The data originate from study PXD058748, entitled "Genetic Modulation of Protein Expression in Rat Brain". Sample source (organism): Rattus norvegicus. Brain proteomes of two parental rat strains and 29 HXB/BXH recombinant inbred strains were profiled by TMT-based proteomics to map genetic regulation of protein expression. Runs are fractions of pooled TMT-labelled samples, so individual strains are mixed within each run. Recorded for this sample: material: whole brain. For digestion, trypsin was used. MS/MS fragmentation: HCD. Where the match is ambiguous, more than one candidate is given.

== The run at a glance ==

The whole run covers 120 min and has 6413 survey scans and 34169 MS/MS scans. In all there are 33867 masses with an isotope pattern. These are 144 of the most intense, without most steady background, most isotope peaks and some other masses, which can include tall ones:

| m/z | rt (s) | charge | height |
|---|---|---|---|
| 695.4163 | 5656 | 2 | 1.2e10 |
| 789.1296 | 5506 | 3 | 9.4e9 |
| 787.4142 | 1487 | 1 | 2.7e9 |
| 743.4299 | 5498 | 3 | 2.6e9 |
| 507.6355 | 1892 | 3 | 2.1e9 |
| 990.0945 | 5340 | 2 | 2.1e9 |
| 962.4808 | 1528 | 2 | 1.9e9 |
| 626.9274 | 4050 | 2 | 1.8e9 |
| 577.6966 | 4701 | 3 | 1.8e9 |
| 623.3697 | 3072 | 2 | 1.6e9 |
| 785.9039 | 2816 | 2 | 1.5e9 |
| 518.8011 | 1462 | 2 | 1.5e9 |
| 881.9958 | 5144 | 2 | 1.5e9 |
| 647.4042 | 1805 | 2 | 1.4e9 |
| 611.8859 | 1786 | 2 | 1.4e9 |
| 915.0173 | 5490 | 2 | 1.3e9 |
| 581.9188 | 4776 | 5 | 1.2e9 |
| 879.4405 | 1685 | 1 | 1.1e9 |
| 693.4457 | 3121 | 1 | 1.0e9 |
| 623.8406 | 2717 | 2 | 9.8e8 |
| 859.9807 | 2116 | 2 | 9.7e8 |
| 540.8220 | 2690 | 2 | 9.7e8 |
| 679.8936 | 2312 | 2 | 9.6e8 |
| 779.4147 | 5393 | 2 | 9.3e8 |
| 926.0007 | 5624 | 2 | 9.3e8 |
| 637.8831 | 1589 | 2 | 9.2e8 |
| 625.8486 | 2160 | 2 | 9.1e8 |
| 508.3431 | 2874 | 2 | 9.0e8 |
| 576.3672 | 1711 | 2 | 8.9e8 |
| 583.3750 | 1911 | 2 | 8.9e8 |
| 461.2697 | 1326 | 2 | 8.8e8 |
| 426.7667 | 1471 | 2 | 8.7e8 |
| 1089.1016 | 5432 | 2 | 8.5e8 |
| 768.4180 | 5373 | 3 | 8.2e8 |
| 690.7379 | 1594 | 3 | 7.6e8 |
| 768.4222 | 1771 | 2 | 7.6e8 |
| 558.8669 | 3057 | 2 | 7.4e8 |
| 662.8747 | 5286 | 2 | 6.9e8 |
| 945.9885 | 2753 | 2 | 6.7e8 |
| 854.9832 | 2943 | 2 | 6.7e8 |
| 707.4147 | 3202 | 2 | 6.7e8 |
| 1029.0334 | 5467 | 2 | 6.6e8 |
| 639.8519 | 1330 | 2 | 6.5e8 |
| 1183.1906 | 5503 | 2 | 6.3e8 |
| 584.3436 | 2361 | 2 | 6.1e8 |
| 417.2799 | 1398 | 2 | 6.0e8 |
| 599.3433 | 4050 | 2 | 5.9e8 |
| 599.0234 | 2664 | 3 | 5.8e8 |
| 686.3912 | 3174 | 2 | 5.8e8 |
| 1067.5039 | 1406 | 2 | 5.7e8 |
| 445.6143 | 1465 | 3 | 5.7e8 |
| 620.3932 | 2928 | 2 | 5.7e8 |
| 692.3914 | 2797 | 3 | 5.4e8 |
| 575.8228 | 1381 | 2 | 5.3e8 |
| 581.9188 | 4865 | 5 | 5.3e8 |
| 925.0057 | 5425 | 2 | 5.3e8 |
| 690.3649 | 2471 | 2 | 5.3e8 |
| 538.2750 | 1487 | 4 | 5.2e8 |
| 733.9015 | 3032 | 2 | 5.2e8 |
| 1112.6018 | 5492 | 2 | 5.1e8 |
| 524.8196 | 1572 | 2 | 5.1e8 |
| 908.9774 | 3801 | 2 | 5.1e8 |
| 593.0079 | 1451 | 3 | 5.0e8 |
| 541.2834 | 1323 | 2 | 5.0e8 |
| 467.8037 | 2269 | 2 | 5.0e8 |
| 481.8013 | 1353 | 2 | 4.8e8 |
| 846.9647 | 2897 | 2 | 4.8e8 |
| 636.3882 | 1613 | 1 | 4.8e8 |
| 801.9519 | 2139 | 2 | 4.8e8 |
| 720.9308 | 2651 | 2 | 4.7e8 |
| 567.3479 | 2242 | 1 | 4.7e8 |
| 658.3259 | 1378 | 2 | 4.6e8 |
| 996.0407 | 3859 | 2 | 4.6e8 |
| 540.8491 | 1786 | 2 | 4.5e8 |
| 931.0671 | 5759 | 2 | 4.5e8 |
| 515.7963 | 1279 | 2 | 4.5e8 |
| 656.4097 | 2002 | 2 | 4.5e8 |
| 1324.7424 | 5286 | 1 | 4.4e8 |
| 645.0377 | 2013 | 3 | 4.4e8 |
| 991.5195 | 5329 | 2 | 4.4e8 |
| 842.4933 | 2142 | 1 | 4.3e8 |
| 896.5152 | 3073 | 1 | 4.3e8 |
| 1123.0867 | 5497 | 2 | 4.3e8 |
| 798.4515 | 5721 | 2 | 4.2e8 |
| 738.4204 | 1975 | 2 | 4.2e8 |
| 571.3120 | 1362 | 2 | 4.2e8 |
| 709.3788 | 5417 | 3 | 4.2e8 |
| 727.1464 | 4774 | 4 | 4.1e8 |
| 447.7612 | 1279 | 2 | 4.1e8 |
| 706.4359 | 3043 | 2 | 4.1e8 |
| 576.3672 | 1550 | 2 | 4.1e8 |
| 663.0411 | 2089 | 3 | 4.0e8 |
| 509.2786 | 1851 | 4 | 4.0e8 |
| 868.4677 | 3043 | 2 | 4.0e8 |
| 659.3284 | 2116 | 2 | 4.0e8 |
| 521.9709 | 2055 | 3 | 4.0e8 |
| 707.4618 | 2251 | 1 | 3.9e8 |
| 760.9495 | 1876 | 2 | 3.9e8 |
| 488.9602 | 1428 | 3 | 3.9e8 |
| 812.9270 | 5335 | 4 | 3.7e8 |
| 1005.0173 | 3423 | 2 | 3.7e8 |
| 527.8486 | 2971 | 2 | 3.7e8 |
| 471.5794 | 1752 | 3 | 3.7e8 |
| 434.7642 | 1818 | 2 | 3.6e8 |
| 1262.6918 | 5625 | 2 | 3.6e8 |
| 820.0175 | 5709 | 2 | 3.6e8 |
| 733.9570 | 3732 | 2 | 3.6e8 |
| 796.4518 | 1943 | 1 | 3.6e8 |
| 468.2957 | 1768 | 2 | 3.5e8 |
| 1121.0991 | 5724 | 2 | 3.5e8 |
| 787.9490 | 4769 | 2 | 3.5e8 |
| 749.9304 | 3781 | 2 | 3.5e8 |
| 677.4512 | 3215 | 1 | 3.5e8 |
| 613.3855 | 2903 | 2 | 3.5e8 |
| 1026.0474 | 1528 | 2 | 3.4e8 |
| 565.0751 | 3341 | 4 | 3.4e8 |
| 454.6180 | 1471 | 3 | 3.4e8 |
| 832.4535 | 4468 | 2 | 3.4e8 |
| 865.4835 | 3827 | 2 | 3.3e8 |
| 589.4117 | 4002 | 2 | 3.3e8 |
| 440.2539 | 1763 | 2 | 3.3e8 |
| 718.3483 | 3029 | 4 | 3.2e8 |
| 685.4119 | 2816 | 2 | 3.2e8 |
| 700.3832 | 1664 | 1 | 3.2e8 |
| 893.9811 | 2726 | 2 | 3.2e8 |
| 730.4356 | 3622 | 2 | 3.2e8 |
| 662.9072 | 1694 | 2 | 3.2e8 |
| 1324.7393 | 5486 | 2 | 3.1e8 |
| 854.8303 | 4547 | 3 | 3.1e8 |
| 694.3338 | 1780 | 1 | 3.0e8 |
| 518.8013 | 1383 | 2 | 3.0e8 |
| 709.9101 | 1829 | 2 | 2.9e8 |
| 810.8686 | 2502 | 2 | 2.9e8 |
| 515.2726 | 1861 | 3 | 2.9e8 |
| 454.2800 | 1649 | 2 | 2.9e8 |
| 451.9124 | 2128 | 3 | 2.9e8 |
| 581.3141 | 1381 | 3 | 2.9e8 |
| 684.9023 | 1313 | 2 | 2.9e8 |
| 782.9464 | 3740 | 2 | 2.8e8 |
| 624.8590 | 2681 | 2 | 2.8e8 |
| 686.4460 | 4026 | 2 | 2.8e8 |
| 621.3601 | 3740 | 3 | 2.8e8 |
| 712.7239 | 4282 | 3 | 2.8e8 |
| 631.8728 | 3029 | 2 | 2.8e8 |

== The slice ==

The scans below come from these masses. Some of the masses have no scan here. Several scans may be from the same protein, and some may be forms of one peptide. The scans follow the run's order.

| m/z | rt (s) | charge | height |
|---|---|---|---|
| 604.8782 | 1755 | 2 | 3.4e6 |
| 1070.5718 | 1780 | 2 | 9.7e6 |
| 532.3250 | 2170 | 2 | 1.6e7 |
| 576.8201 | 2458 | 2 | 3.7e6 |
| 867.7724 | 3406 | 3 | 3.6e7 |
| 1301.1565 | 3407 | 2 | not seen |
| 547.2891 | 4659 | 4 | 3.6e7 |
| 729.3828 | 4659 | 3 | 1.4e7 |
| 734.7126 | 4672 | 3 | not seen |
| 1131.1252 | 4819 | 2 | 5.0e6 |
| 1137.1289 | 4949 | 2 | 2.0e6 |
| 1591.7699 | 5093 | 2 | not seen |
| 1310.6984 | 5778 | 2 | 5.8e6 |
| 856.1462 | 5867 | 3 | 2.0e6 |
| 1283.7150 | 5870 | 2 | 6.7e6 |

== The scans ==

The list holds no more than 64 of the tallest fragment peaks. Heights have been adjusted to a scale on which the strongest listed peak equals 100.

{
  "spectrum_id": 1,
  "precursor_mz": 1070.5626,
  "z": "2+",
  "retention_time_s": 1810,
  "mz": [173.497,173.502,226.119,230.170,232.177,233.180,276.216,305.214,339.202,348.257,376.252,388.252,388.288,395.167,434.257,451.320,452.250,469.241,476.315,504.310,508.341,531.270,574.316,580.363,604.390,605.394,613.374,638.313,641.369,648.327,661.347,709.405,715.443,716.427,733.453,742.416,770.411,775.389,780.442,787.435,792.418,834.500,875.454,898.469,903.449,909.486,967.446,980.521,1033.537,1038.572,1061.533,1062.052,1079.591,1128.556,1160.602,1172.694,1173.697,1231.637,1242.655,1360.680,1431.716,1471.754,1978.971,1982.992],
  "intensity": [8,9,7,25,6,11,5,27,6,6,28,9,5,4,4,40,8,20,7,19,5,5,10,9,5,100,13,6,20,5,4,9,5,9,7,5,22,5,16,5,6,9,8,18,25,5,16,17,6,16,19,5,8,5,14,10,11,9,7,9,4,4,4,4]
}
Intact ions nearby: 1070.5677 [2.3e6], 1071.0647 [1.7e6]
Best candidate: (tmtpro)-AQHEQYVAEAEEK(tmtpro) (near certain, 99%)
Source protein: CAP-GLY domain containing linker protein 2 (Clip2, G3V949)
Ions assigned: 451.32 y1 | 376.25 b1 | 305.21 intact tag | 770.41 b4 | 641.37 b3 | 504.31 b2 | 1061.53 b6 | 898.47 b5 | 980.52 y6 | 780.44 y4 | 1160.60 b7 | 613.37 a3 | 1231.64 b8 | 1360.68 b9 | 580.36 y2 | 709.41 y3 | 1079.59 y7 | 476.32 a2 | 1242.66 y8 | 348.26 a1 | 1033.54 a6 | 1062.05 precursor-NH3++ | 909.49 y5 | 742.42 a4 | 531.27 b6++ | 1431.72 b10 | 395.17 int QHE
Looks chimeric with: (tmtpro)-M(ox)ADSGGQPQLTQPGK(tmtpro), 2+, precursor 1070.07. Ions: 508.34 y2 | 605.39 y3 | 638.31 b3 | 733.45 y4 | 834.50 y5 | 967.45 b7 | 1172.69 y8

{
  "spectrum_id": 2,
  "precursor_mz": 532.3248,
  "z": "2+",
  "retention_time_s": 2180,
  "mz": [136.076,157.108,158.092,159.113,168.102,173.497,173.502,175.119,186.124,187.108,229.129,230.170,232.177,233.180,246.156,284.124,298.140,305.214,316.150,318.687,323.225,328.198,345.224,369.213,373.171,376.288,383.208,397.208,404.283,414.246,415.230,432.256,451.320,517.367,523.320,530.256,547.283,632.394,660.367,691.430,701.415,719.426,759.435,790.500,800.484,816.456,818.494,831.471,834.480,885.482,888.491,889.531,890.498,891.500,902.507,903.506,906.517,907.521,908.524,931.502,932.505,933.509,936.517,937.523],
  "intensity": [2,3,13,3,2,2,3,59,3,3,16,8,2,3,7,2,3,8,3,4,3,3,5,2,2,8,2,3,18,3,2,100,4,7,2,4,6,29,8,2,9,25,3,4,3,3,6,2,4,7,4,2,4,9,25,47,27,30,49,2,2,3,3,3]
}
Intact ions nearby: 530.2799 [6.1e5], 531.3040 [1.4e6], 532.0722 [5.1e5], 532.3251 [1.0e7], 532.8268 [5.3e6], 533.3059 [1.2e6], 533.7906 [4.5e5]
Best candidate: (tmtpro)-VLDSVAR (near certain, 99%)
Source protein: CDGSH iron-sulfur domain-containing protein 2 (Cisd2, A0ABK0LB68)
Ions assigned: 432.26 y4 | 175.12 y1 | 632.39 b3 | 719.43 b4 | 404.28 b1 | 229.13 y2-NH3 | 158.09 y1-NH3 | 701.42 b4-H2O | 660.37 y6 | 305.21 intact tag | 376.29 a1 | 517.37 b2 | 246.16 y2 | 818.49 b5 | 547.28 y5 | 345.22 y3 | 790.50 a5 | 530.26 y5-NH3 | 800.48 b5-H2O | 187.11 int SV | 298.14 int LDS-H2O | 316.15 int LDS | 159.11 int SV-CO | 328.20 y3-NH3 | 414.25 y4-H2O | 157.11 y1-H2O | 415.23 y4-NH3 | 373.17 int DSVA | 691.43 a4 | 523.32 precursor-H2O++ | 889.53 b6

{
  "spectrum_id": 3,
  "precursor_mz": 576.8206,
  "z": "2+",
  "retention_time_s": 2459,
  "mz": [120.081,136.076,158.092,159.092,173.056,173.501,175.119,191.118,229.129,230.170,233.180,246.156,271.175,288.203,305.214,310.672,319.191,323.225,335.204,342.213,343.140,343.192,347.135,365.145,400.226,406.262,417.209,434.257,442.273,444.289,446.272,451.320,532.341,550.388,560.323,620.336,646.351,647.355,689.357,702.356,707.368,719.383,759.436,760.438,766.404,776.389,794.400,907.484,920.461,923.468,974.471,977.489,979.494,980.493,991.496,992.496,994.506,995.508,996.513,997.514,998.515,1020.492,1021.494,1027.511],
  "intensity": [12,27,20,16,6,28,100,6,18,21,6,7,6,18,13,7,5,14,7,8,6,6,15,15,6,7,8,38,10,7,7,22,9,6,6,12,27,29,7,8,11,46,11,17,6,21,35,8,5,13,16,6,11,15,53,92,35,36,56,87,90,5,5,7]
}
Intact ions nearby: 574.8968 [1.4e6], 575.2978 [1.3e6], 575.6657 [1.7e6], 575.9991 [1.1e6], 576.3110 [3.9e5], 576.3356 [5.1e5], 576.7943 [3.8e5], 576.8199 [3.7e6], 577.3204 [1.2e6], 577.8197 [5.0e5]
Best candidate: (tmtpro)-EWSSLAR (near certain, 99%)
Source protein: AMP deaminase 3 (Ampd3, O09178)
Ions assigned: 175.12 y1 | 719.38 y6 | 434.26 b1 | 794.40 b4 | 776.39 b4-H2O | 158.09 y1-NH3 | 229.13 y2-NH3 | 159.09 imm(W) | 305.21 intact tag | 620.34 b2 | 707.37 b3 | 342.21 y3-NH3 | 907.48 b5 | 702.36 y6-NH3 | 406.26 a1 | 689.36 b3-H2O | 246.16 y2 | 446.27 y4 | 766.40 a4

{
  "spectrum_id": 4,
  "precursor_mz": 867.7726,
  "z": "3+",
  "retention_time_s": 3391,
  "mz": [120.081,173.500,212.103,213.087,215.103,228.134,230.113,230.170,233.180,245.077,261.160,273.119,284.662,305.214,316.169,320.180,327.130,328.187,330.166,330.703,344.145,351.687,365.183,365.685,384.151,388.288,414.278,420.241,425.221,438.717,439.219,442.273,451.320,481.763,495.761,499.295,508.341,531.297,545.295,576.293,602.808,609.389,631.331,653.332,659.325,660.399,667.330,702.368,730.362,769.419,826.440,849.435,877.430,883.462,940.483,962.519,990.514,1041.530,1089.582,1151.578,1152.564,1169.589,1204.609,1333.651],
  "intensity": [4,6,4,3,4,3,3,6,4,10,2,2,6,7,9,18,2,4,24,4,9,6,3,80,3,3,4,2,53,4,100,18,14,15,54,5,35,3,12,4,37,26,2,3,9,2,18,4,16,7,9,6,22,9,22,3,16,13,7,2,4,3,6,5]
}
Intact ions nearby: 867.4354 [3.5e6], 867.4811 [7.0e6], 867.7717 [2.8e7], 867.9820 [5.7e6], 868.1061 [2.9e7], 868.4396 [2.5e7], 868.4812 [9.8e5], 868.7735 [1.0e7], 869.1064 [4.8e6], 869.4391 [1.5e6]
Best candidate: (tmtpro)-HGC(cam)AFLVDEVQTGGGC(cam)TGK(tmtpro) (near certain, 99%)
Source protein: 4-aminobutyrate aminotransferase, mitochondrial (Abat, P50554)
Ions assigned: 439.22 b5++ | 365.69 b4++ | 495.76 b6++ | 602.81 b8++ | 508.34 y2 | 609.39 y3 | 330.17 b3++ | 877.43 b5 | 940.48 y7 | 667.33 b9++ | 442.27 b1 | 990.51 b6 | 730.36 b4 | 451.32 y1 | 1041.53 y8 | 545.30 b7++ | 245.08 int DE | 883.46 y6 | 659.33 b3 | 344.15 int VDE | 826.44 y5 | 769.42 y4 | 1089.58 b7 | 305.21 intact tag | 1204.61 b8 | 849.44 a5 | 1333.65 b9 | 499.30 b2 | 414.28 a1 | 1152.56 y9-NH3 | 215.10 int VD | 328.19 int LVD | 212.10 int QT-H2O | 120.08 imm(F) | 702.37 a4 | 576.29 y9-H2O++ | 1169.59 y9 | 230.11 int QT | 962.52 a6 | 228.13 int VQ | 631.33 a3 | 261.16 int FL | 1151.58 y9-H2O | 273.12 int TGGG

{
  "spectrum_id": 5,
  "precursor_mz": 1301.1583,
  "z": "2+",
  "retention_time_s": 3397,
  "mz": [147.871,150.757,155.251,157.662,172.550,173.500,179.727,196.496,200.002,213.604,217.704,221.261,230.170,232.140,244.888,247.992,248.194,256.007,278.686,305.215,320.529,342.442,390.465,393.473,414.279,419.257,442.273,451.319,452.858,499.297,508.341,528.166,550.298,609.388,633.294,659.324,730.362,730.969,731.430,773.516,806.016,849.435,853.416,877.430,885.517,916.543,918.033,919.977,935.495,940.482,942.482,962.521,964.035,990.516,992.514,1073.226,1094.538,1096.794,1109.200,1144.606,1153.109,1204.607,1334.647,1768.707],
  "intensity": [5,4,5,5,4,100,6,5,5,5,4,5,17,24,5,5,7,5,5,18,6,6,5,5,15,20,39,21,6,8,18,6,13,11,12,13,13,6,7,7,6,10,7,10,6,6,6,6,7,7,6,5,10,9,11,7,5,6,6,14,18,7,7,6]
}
The same neutral mass as scan 4, in a different charge state and at about the same time. Shared peaks include that scan's b4, b5, b6, b8, y1, y2, y3 and y7.
Best candidate: (tmtpro)-HGC(cam)AFLVDEVQTGGGC(cam)TGK(tmtpro) (near certain, 99%)
Source protein: 4-aminobutyrate aminotransferase, mitochondrial (Abat, P50554)
Ions assigned: 442.27 b1 | 451.32 y1 | 305.22 intact tag | 508.34 y2 | 414.28 a1 | 659.32 b3 | 730.36 b4 | 609.39 y3 | 849.44 a5 | 877.43 b5 | 990.52 b6 | 499.30 b2 | 1204.61 b8 | 940.48 y7 | 962.52 a6

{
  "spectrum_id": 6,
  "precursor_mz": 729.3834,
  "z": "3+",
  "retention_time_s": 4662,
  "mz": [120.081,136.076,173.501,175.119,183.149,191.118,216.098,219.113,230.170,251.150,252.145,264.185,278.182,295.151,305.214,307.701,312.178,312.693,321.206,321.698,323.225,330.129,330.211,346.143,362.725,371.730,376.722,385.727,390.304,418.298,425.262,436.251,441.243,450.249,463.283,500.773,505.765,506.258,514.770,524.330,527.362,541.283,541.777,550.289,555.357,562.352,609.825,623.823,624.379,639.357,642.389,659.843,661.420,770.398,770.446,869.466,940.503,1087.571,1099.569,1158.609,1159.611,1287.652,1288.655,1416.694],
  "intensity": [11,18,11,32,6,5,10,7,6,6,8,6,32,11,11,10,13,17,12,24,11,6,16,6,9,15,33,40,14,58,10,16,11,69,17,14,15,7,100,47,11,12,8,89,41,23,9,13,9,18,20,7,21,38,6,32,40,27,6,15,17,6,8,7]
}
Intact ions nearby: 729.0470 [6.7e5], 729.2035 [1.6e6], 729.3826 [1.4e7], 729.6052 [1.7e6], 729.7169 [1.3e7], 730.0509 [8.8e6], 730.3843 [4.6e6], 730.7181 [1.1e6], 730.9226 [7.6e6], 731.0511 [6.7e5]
Best candidate: (tmtpro)-IHSQEEAFAVMDVLHR (near certain, 99%)
Source protein: Pyridoxal kinase (Pdxk, O35331)
Ions assigned: 514.77 b6++ | 550.29 b7++ | 450.25 b5++ | 418.30 b1 | 524.33 y4 | 555.36 b2 | 385.73 b4++ | 940.50 y8 | 770.40 y6 | 376.72 b4-H2O++ | 869.47 y7 | 278.18 b2++ | 175.12 y1 | 1087.57 y9 | 321.70 b3++ | 642.39 b3 | 639.36 y5 | 312.69 b3-H2O++ | 1159.61 y10 13C | 1158.61 y10 | 505.77 b6-H2O++ | 390.30 a1 | 312.18 y2 | 623.82 b8++ | 541.28 b7-H2O++ | 295.15 y2-NH3 | 527.36 a2 | 120.08 imm(F) | 305.21 intact tag | 441.24 b5-H2O++ | 216.10 int SQ | 425.26 y3 | 624.38 b3-H2O | 541.78 b7-NH3++ | 1288.66 y11 13C | 1416.69 y12 | 219.11 int AF | 506.26 b6-NH3++ | 1287.65 y11 | 251.15 int LH | 770.45 b4 | 346.14 int VMD | 1099.57 b7 | 330.13 int EEA | 191.12 int AF-CO

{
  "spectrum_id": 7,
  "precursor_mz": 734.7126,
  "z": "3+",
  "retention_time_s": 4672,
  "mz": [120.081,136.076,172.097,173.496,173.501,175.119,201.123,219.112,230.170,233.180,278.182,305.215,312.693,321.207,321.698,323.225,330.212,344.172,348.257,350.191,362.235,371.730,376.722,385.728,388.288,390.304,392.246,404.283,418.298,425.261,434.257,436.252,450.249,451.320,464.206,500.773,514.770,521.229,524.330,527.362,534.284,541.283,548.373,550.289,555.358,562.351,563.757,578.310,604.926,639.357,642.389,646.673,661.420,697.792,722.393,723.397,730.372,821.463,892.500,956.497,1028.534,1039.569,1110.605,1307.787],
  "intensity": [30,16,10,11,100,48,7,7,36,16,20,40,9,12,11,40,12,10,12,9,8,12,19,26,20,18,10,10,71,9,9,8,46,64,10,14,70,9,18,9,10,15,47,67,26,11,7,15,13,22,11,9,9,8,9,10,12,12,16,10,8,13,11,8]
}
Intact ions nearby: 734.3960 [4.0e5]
Against scan 6, this peptide measures about 15.99 Da heavier. Recurring here: scan 6's b4++, b5++, b6++, b7++, y1, y3, y4 and y5. Shifted by that mass: that scan's y8 to 956.50.
Best candidate: (tmtpro)-IHSQEEAFAVM(ox)DVLHR (near certain, 99%)
Source protein: Pyridoxal kinase (Pdxk, O35331)
Ions assigned: 418.30 b1 | 514.77 b6++ | 550.29 b7++ | 175.12 y1 | 450.25 b5++ | 305.22 intact tag | 120.08 imm(F) | 555.36 b2 | 385.73 b4++ | 639.36 y5 | 278.18 b2++ | 376.72 b4-H2O++ | 390.30 a1 | 524.33 y4 | 892.50 y8-CH4SO | 541.28 b7-H2O++ | 1039.57 y9-CH4SO | 821.46 y7-CH4SO | 1110.61 y10-CH4SO | 642.39 b3 | 321.70 b3++ | 956.50 y8 | 312.69 b3-H2O++ | 722.39 y6-CH4SO | 527.36 a2 | 425.26 y3 | 1028.53 b6 | 219.11 int AF

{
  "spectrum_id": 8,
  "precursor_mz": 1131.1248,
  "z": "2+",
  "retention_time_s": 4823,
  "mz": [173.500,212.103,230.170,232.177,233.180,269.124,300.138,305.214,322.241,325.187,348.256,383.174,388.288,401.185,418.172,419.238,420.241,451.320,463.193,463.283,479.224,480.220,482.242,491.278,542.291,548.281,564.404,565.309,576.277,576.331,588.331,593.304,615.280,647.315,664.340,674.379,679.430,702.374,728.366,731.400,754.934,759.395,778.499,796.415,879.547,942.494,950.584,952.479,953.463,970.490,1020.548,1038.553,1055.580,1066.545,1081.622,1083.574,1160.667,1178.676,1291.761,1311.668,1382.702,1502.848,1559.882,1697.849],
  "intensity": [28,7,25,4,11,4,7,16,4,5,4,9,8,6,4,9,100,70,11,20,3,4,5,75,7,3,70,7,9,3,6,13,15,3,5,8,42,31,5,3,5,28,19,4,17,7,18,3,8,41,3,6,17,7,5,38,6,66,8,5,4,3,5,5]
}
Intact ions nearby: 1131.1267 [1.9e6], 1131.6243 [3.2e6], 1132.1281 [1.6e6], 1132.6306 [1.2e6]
Best candidate: (tmtpro)-DAPNGPNLPMATVDIK(tmtpro) (near certain, 99%)
Source protein: Actin nucleation-promoting factor WASL (Wasl, O08816)
Ions assigned: 420.24 b1 | 491.28 b2 | 564.40 y2 | 451.32 y1 | 1178.68 y8 | 679.43 y3 | 970.49 b7 | 1083.57 b8 | 702.37 b4 | 759.40 b5 | 463.28 a2 | 778.50 y4 | 950.58 y6 | 879.55 y5 | 1055.58 a8 | 305.21 intact tag | 615.28 int PMATVD | 593.30 int PNGPNL | 674.38 a4 | 953.46 b7-NH3 | 1291.76 y9 | 212.10 int PN | 300.14 int PMA | 1066.55 b8-NH3 | 942.49 a7 | 588.33 b3 | 1160.67 y8-H2O | 401.19 int PMAT | 1697.85 b14 | 325.19 int PNL | 1311.67 b10 | 1081.62 y7 | 1559.88 y12 | 480.22 int PNGPN | 269.12 int PNG | 1382.70 b11 | 1502.85 y11 | 731.40 a5 | 952.48 b7-H2O

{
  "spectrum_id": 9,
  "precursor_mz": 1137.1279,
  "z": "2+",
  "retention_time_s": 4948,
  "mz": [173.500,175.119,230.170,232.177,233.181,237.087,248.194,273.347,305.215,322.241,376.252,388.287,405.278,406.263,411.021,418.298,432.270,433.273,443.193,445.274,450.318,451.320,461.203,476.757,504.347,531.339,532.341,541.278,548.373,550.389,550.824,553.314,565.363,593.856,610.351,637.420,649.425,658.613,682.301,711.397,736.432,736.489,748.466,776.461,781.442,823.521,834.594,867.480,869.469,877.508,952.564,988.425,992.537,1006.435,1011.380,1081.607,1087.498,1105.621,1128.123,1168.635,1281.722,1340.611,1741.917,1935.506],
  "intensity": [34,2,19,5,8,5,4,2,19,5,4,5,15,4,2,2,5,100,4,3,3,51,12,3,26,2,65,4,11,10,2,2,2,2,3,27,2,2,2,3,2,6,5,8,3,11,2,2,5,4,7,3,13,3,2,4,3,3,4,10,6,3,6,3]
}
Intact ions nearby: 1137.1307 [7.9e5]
Best candidate: (tmtpro)-QVPFTDLSEESVSVK(tmtpro) (near certain, 99%)
Source protein: DNA mismatch repair protein Msh2 (Msh2, P54275)
Ions assigned: 433.27 b1 | 532.34 b2 | 451.32 y1 | 637.42 y3 | 504.35 a2 | 305.22 intact tag | 405.28 a1 | 992.54 b6 | 461.20 int PFTD | 823.52 y5 | 550.39 y2 | 1168.64 y8 | 776.46 b4 | 952.56 y6 | 736.49 y4 | 1741.92 y13 | 1281.72 y9 | 748.47 a4 | 1081.61 y7 | 1128.12 precursor-H2O++ | 877.51 b5 | 1105.62 b7

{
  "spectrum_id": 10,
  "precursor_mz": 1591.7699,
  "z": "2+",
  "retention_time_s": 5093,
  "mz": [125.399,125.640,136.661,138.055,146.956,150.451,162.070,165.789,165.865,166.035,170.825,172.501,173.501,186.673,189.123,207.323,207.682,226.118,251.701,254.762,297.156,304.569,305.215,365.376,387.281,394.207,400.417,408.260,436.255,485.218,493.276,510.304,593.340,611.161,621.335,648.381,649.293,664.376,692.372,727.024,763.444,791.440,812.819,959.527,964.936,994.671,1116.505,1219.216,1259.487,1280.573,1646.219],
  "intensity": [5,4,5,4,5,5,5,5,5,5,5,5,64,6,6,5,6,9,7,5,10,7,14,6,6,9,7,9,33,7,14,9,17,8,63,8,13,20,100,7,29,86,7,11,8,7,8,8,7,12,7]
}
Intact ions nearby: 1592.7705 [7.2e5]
Best candidate: (tmtpro)-MGQAVPAPAGAPPGGQPDYSAAWAEYYR (very likely, 90%)
Source protein: Far upstream element-binding protein 1 (Fubp1, Q32PX7)
Ions assigned: 692.37 b4 | 791.44 b5 | 621.34 b3 | 436.26 b1 | 763.44 a5 | 664.38 a4 | 593.34 a3 | 305.22 intact tag | 493.28 b2 | 959.53 b7 | 297.16 int APAG | 408.26 a1 | 226.12 int QP | 394.21 int PAPAG | 1116.51 y9

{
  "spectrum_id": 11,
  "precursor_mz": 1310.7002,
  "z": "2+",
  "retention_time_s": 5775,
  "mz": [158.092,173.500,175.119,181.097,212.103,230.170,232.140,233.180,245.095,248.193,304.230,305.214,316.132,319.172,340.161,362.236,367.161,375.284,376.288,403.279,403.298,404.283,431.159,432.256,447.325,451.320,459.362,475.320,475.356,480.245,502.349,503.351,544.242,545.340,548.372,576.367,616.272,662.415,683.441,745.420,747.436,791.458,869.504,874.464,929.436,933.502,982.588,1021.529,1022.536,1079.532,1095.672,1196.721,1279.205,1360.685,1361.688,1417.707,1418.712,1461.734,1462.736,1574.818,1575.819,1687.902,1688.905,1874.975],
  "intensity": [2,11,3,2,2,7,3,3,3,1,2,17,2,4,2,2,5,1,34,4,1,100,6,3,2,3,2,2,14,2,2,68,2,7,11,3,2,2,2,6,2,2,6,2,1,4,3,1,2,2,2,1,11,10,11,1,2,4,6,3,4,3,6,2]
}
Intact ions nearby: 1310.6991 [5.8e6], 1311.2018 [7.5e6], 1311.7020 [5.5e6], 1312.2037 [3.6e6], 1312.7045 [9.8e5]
Best candidate: (tmtpro)-VVPM(ox)ADIITPNQFEAELLSGR (near certain, 99%)
Source protein: Pyridoxal kinase (Pdxk, O35331)
Ions assigned: 404.28 b1 | 503.35 b2 | 376.29 a1 | 305.21 intact tag | 475.36 a2 | 1361.69 y12 13C | 1360.69 y12 | 545.34 y5 | 431.16 int PM(ox)AD | 1462.74 y13 13C | 1688.91 y15 13C | 745.42 y7 | 869.50 b6-CH4SO | 319.17 y3 | 1461.73 y13 | 1575.82 y14 13C | 933.50 b6 | 1687.90 y15 | 232.14 y2 | 245.10 int PM(ox) | 432.26 y4 | 982.59 b7-CH4SO | 175.12 y1 | 1574.82 y14 | 340.16 int PNQ | 316.13 int PM(ox)A | 544.24 int PM(ox)ADI | 683.44 b4-CH4SO | 874.46 y8 | 1095.67 b8-CH4SO | 616.27 int PNQFE | 212.10 int PN | 1022.54 y9 13C | 158.09 y1-NH3 | 747.44 b4 | 1021.53 y9 | 1196.72 b9-CH4SO

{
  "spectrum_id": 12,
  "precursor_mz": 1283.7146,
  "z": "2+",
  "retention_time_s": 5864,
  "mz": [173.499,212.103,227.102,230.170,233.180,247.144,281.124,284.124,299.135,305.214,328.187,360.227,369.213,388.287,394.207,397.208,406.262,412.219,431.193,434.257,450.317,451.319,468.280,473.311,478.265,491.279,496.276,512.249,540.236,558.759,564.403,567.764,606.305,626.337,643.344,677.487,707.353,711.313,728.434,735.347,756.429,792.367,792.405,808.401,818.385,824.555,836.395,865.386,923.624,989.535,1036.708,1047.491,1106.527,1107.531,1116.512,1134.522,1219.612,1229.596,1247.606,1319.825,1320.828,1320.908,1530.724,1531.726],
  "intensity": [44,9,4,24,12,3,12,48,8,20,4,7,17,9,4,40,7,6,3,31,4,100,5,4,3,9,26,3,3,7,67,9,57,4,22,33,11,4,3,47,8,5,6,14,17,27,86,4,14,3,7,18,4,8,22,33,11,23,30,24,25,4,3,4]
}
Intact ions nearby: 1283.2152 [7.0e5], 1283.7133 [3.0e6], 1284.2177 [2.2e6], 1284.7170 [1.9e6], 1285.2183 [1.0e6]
Best candidate: (tmtpro)-EGDETPNSIPADIVFIIK(tmtpro) (near certain, 99%)
Source protein: DnaJ (Hsp40) homolog, subfamily B, member 4 (Dnajb4, A0A9K3Y755)
Ions assigned: 451.32 y1 | 836.40 b5 | 564.40 y2 | 606.31 b3 | 284.12 int PAD | 735.35 b4 | 397.21 int IPAD | 1134.52 b8 | 677.49 y3 | 434.26 b1 | 1247.61 b9 | 824.56 y4 | 496.28 int PADIV | 1320.83 y9 13C | 1319.83 y9 | 1229.60 b9-H2O | 1116.51 b8-H2O | 643.34 int PADIVF | 305.21 intact tag | 1047.49 b7 | 369.21 int SIPA | 818.39 b5-H2O | 923.62 y5 | 808.40 a5 | 281.12 int PNS-H2O | 1219.61 a9 | 707.35 a4 | 491.28 b2 | 212.10 int PN | 299.14 int PNS | 1036.71 y6 | 406.26 a1 | 360.23 int IVF | 412.22 int PNSI | 328.19 int DIV | 1106.53 a8 | 1531.73 b12 13C | 473.31 int IVFI | 247.14 int VF | 1530.72 b12

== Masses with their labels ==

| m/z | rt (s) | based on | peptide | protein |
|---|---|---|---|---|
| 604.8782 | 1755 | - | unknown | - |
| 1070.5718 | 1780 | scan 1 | (tmtpro)-AQHEQYVAEAEEK(tmtpro) | Clip2 |
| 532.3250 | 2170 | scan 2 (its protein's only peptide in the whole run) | (tmtpro)-VLDSVAR | Cisd2 (rests on one peptide) |
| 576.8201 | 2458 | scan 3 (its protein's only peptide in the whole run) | (tmtpro)-EWSSLAR | Ampd3 (rests on one peptide) |
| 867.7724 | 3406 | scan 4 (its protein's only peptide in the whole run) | (tmtpro)-HGC(cam)AFLVDEVQTGGGC(cam)TGK(tmtpro) | Abat (rests on one peptide) |
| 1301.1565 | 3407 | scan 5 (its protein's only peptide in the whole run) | (tmtpro)-HGC(cam)AFLVDEVQTGGGC(cam)TGK(tmtpro) | Abat (rests on one peptide) |
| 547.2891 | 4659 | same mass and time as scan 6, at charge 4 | (tmtpro)-IHSQEEAFAVMDVLHR | Pdxk |
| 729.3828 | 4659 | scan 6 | (tmtpro)-IHSQEEAFAVMDVLHR | Pdxk |
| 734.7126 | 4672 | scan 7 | (tmtpro)-IHSQEEAFAVM(ox)DVLHR | Pdxk |
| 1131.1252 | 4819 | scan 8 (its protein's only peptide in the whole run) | (tmtpro)-DAPNGPNLPMATVDIK(tmtpro) | Wasl (rests on one peptide) |
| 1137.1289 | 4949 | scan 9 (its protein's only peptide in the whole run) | (tmtpro)-QVPFTDLSEESVSVK(tmtpro) | Msh2 (rests on one peptide) |
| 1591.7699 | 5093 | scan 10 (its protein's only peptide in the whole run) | (tmtpro)-MGQAVPAPAGAPPGGQPDYSAAWAEYYR | Fubp1 (rests on one peptide) |
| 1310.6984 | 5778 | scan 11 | (tmtpro)-VVPM(ox)ADIITPNQFEAELLSGR | Pdxk |
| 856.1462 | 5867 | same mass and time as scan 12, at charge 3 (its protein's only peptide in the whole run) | (tmtpro)-EGDETPNSIPADIVFIIK(tmtpro) | Dnajb4 (rests on one peptide) |
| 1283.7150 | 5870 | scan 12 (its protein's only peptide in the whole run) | (tmtpro)-EGDETPNSIPADIVFIIK(tmtpro) | Dnajb4 (rests on one peptide) |

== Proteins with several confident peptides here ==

- Scans 6, 7 and 11: 2 peptides of Pyridoxal kinase (Pdxk, O35331). These scans cover residues 140-160 and 162-177 of its 312 residues.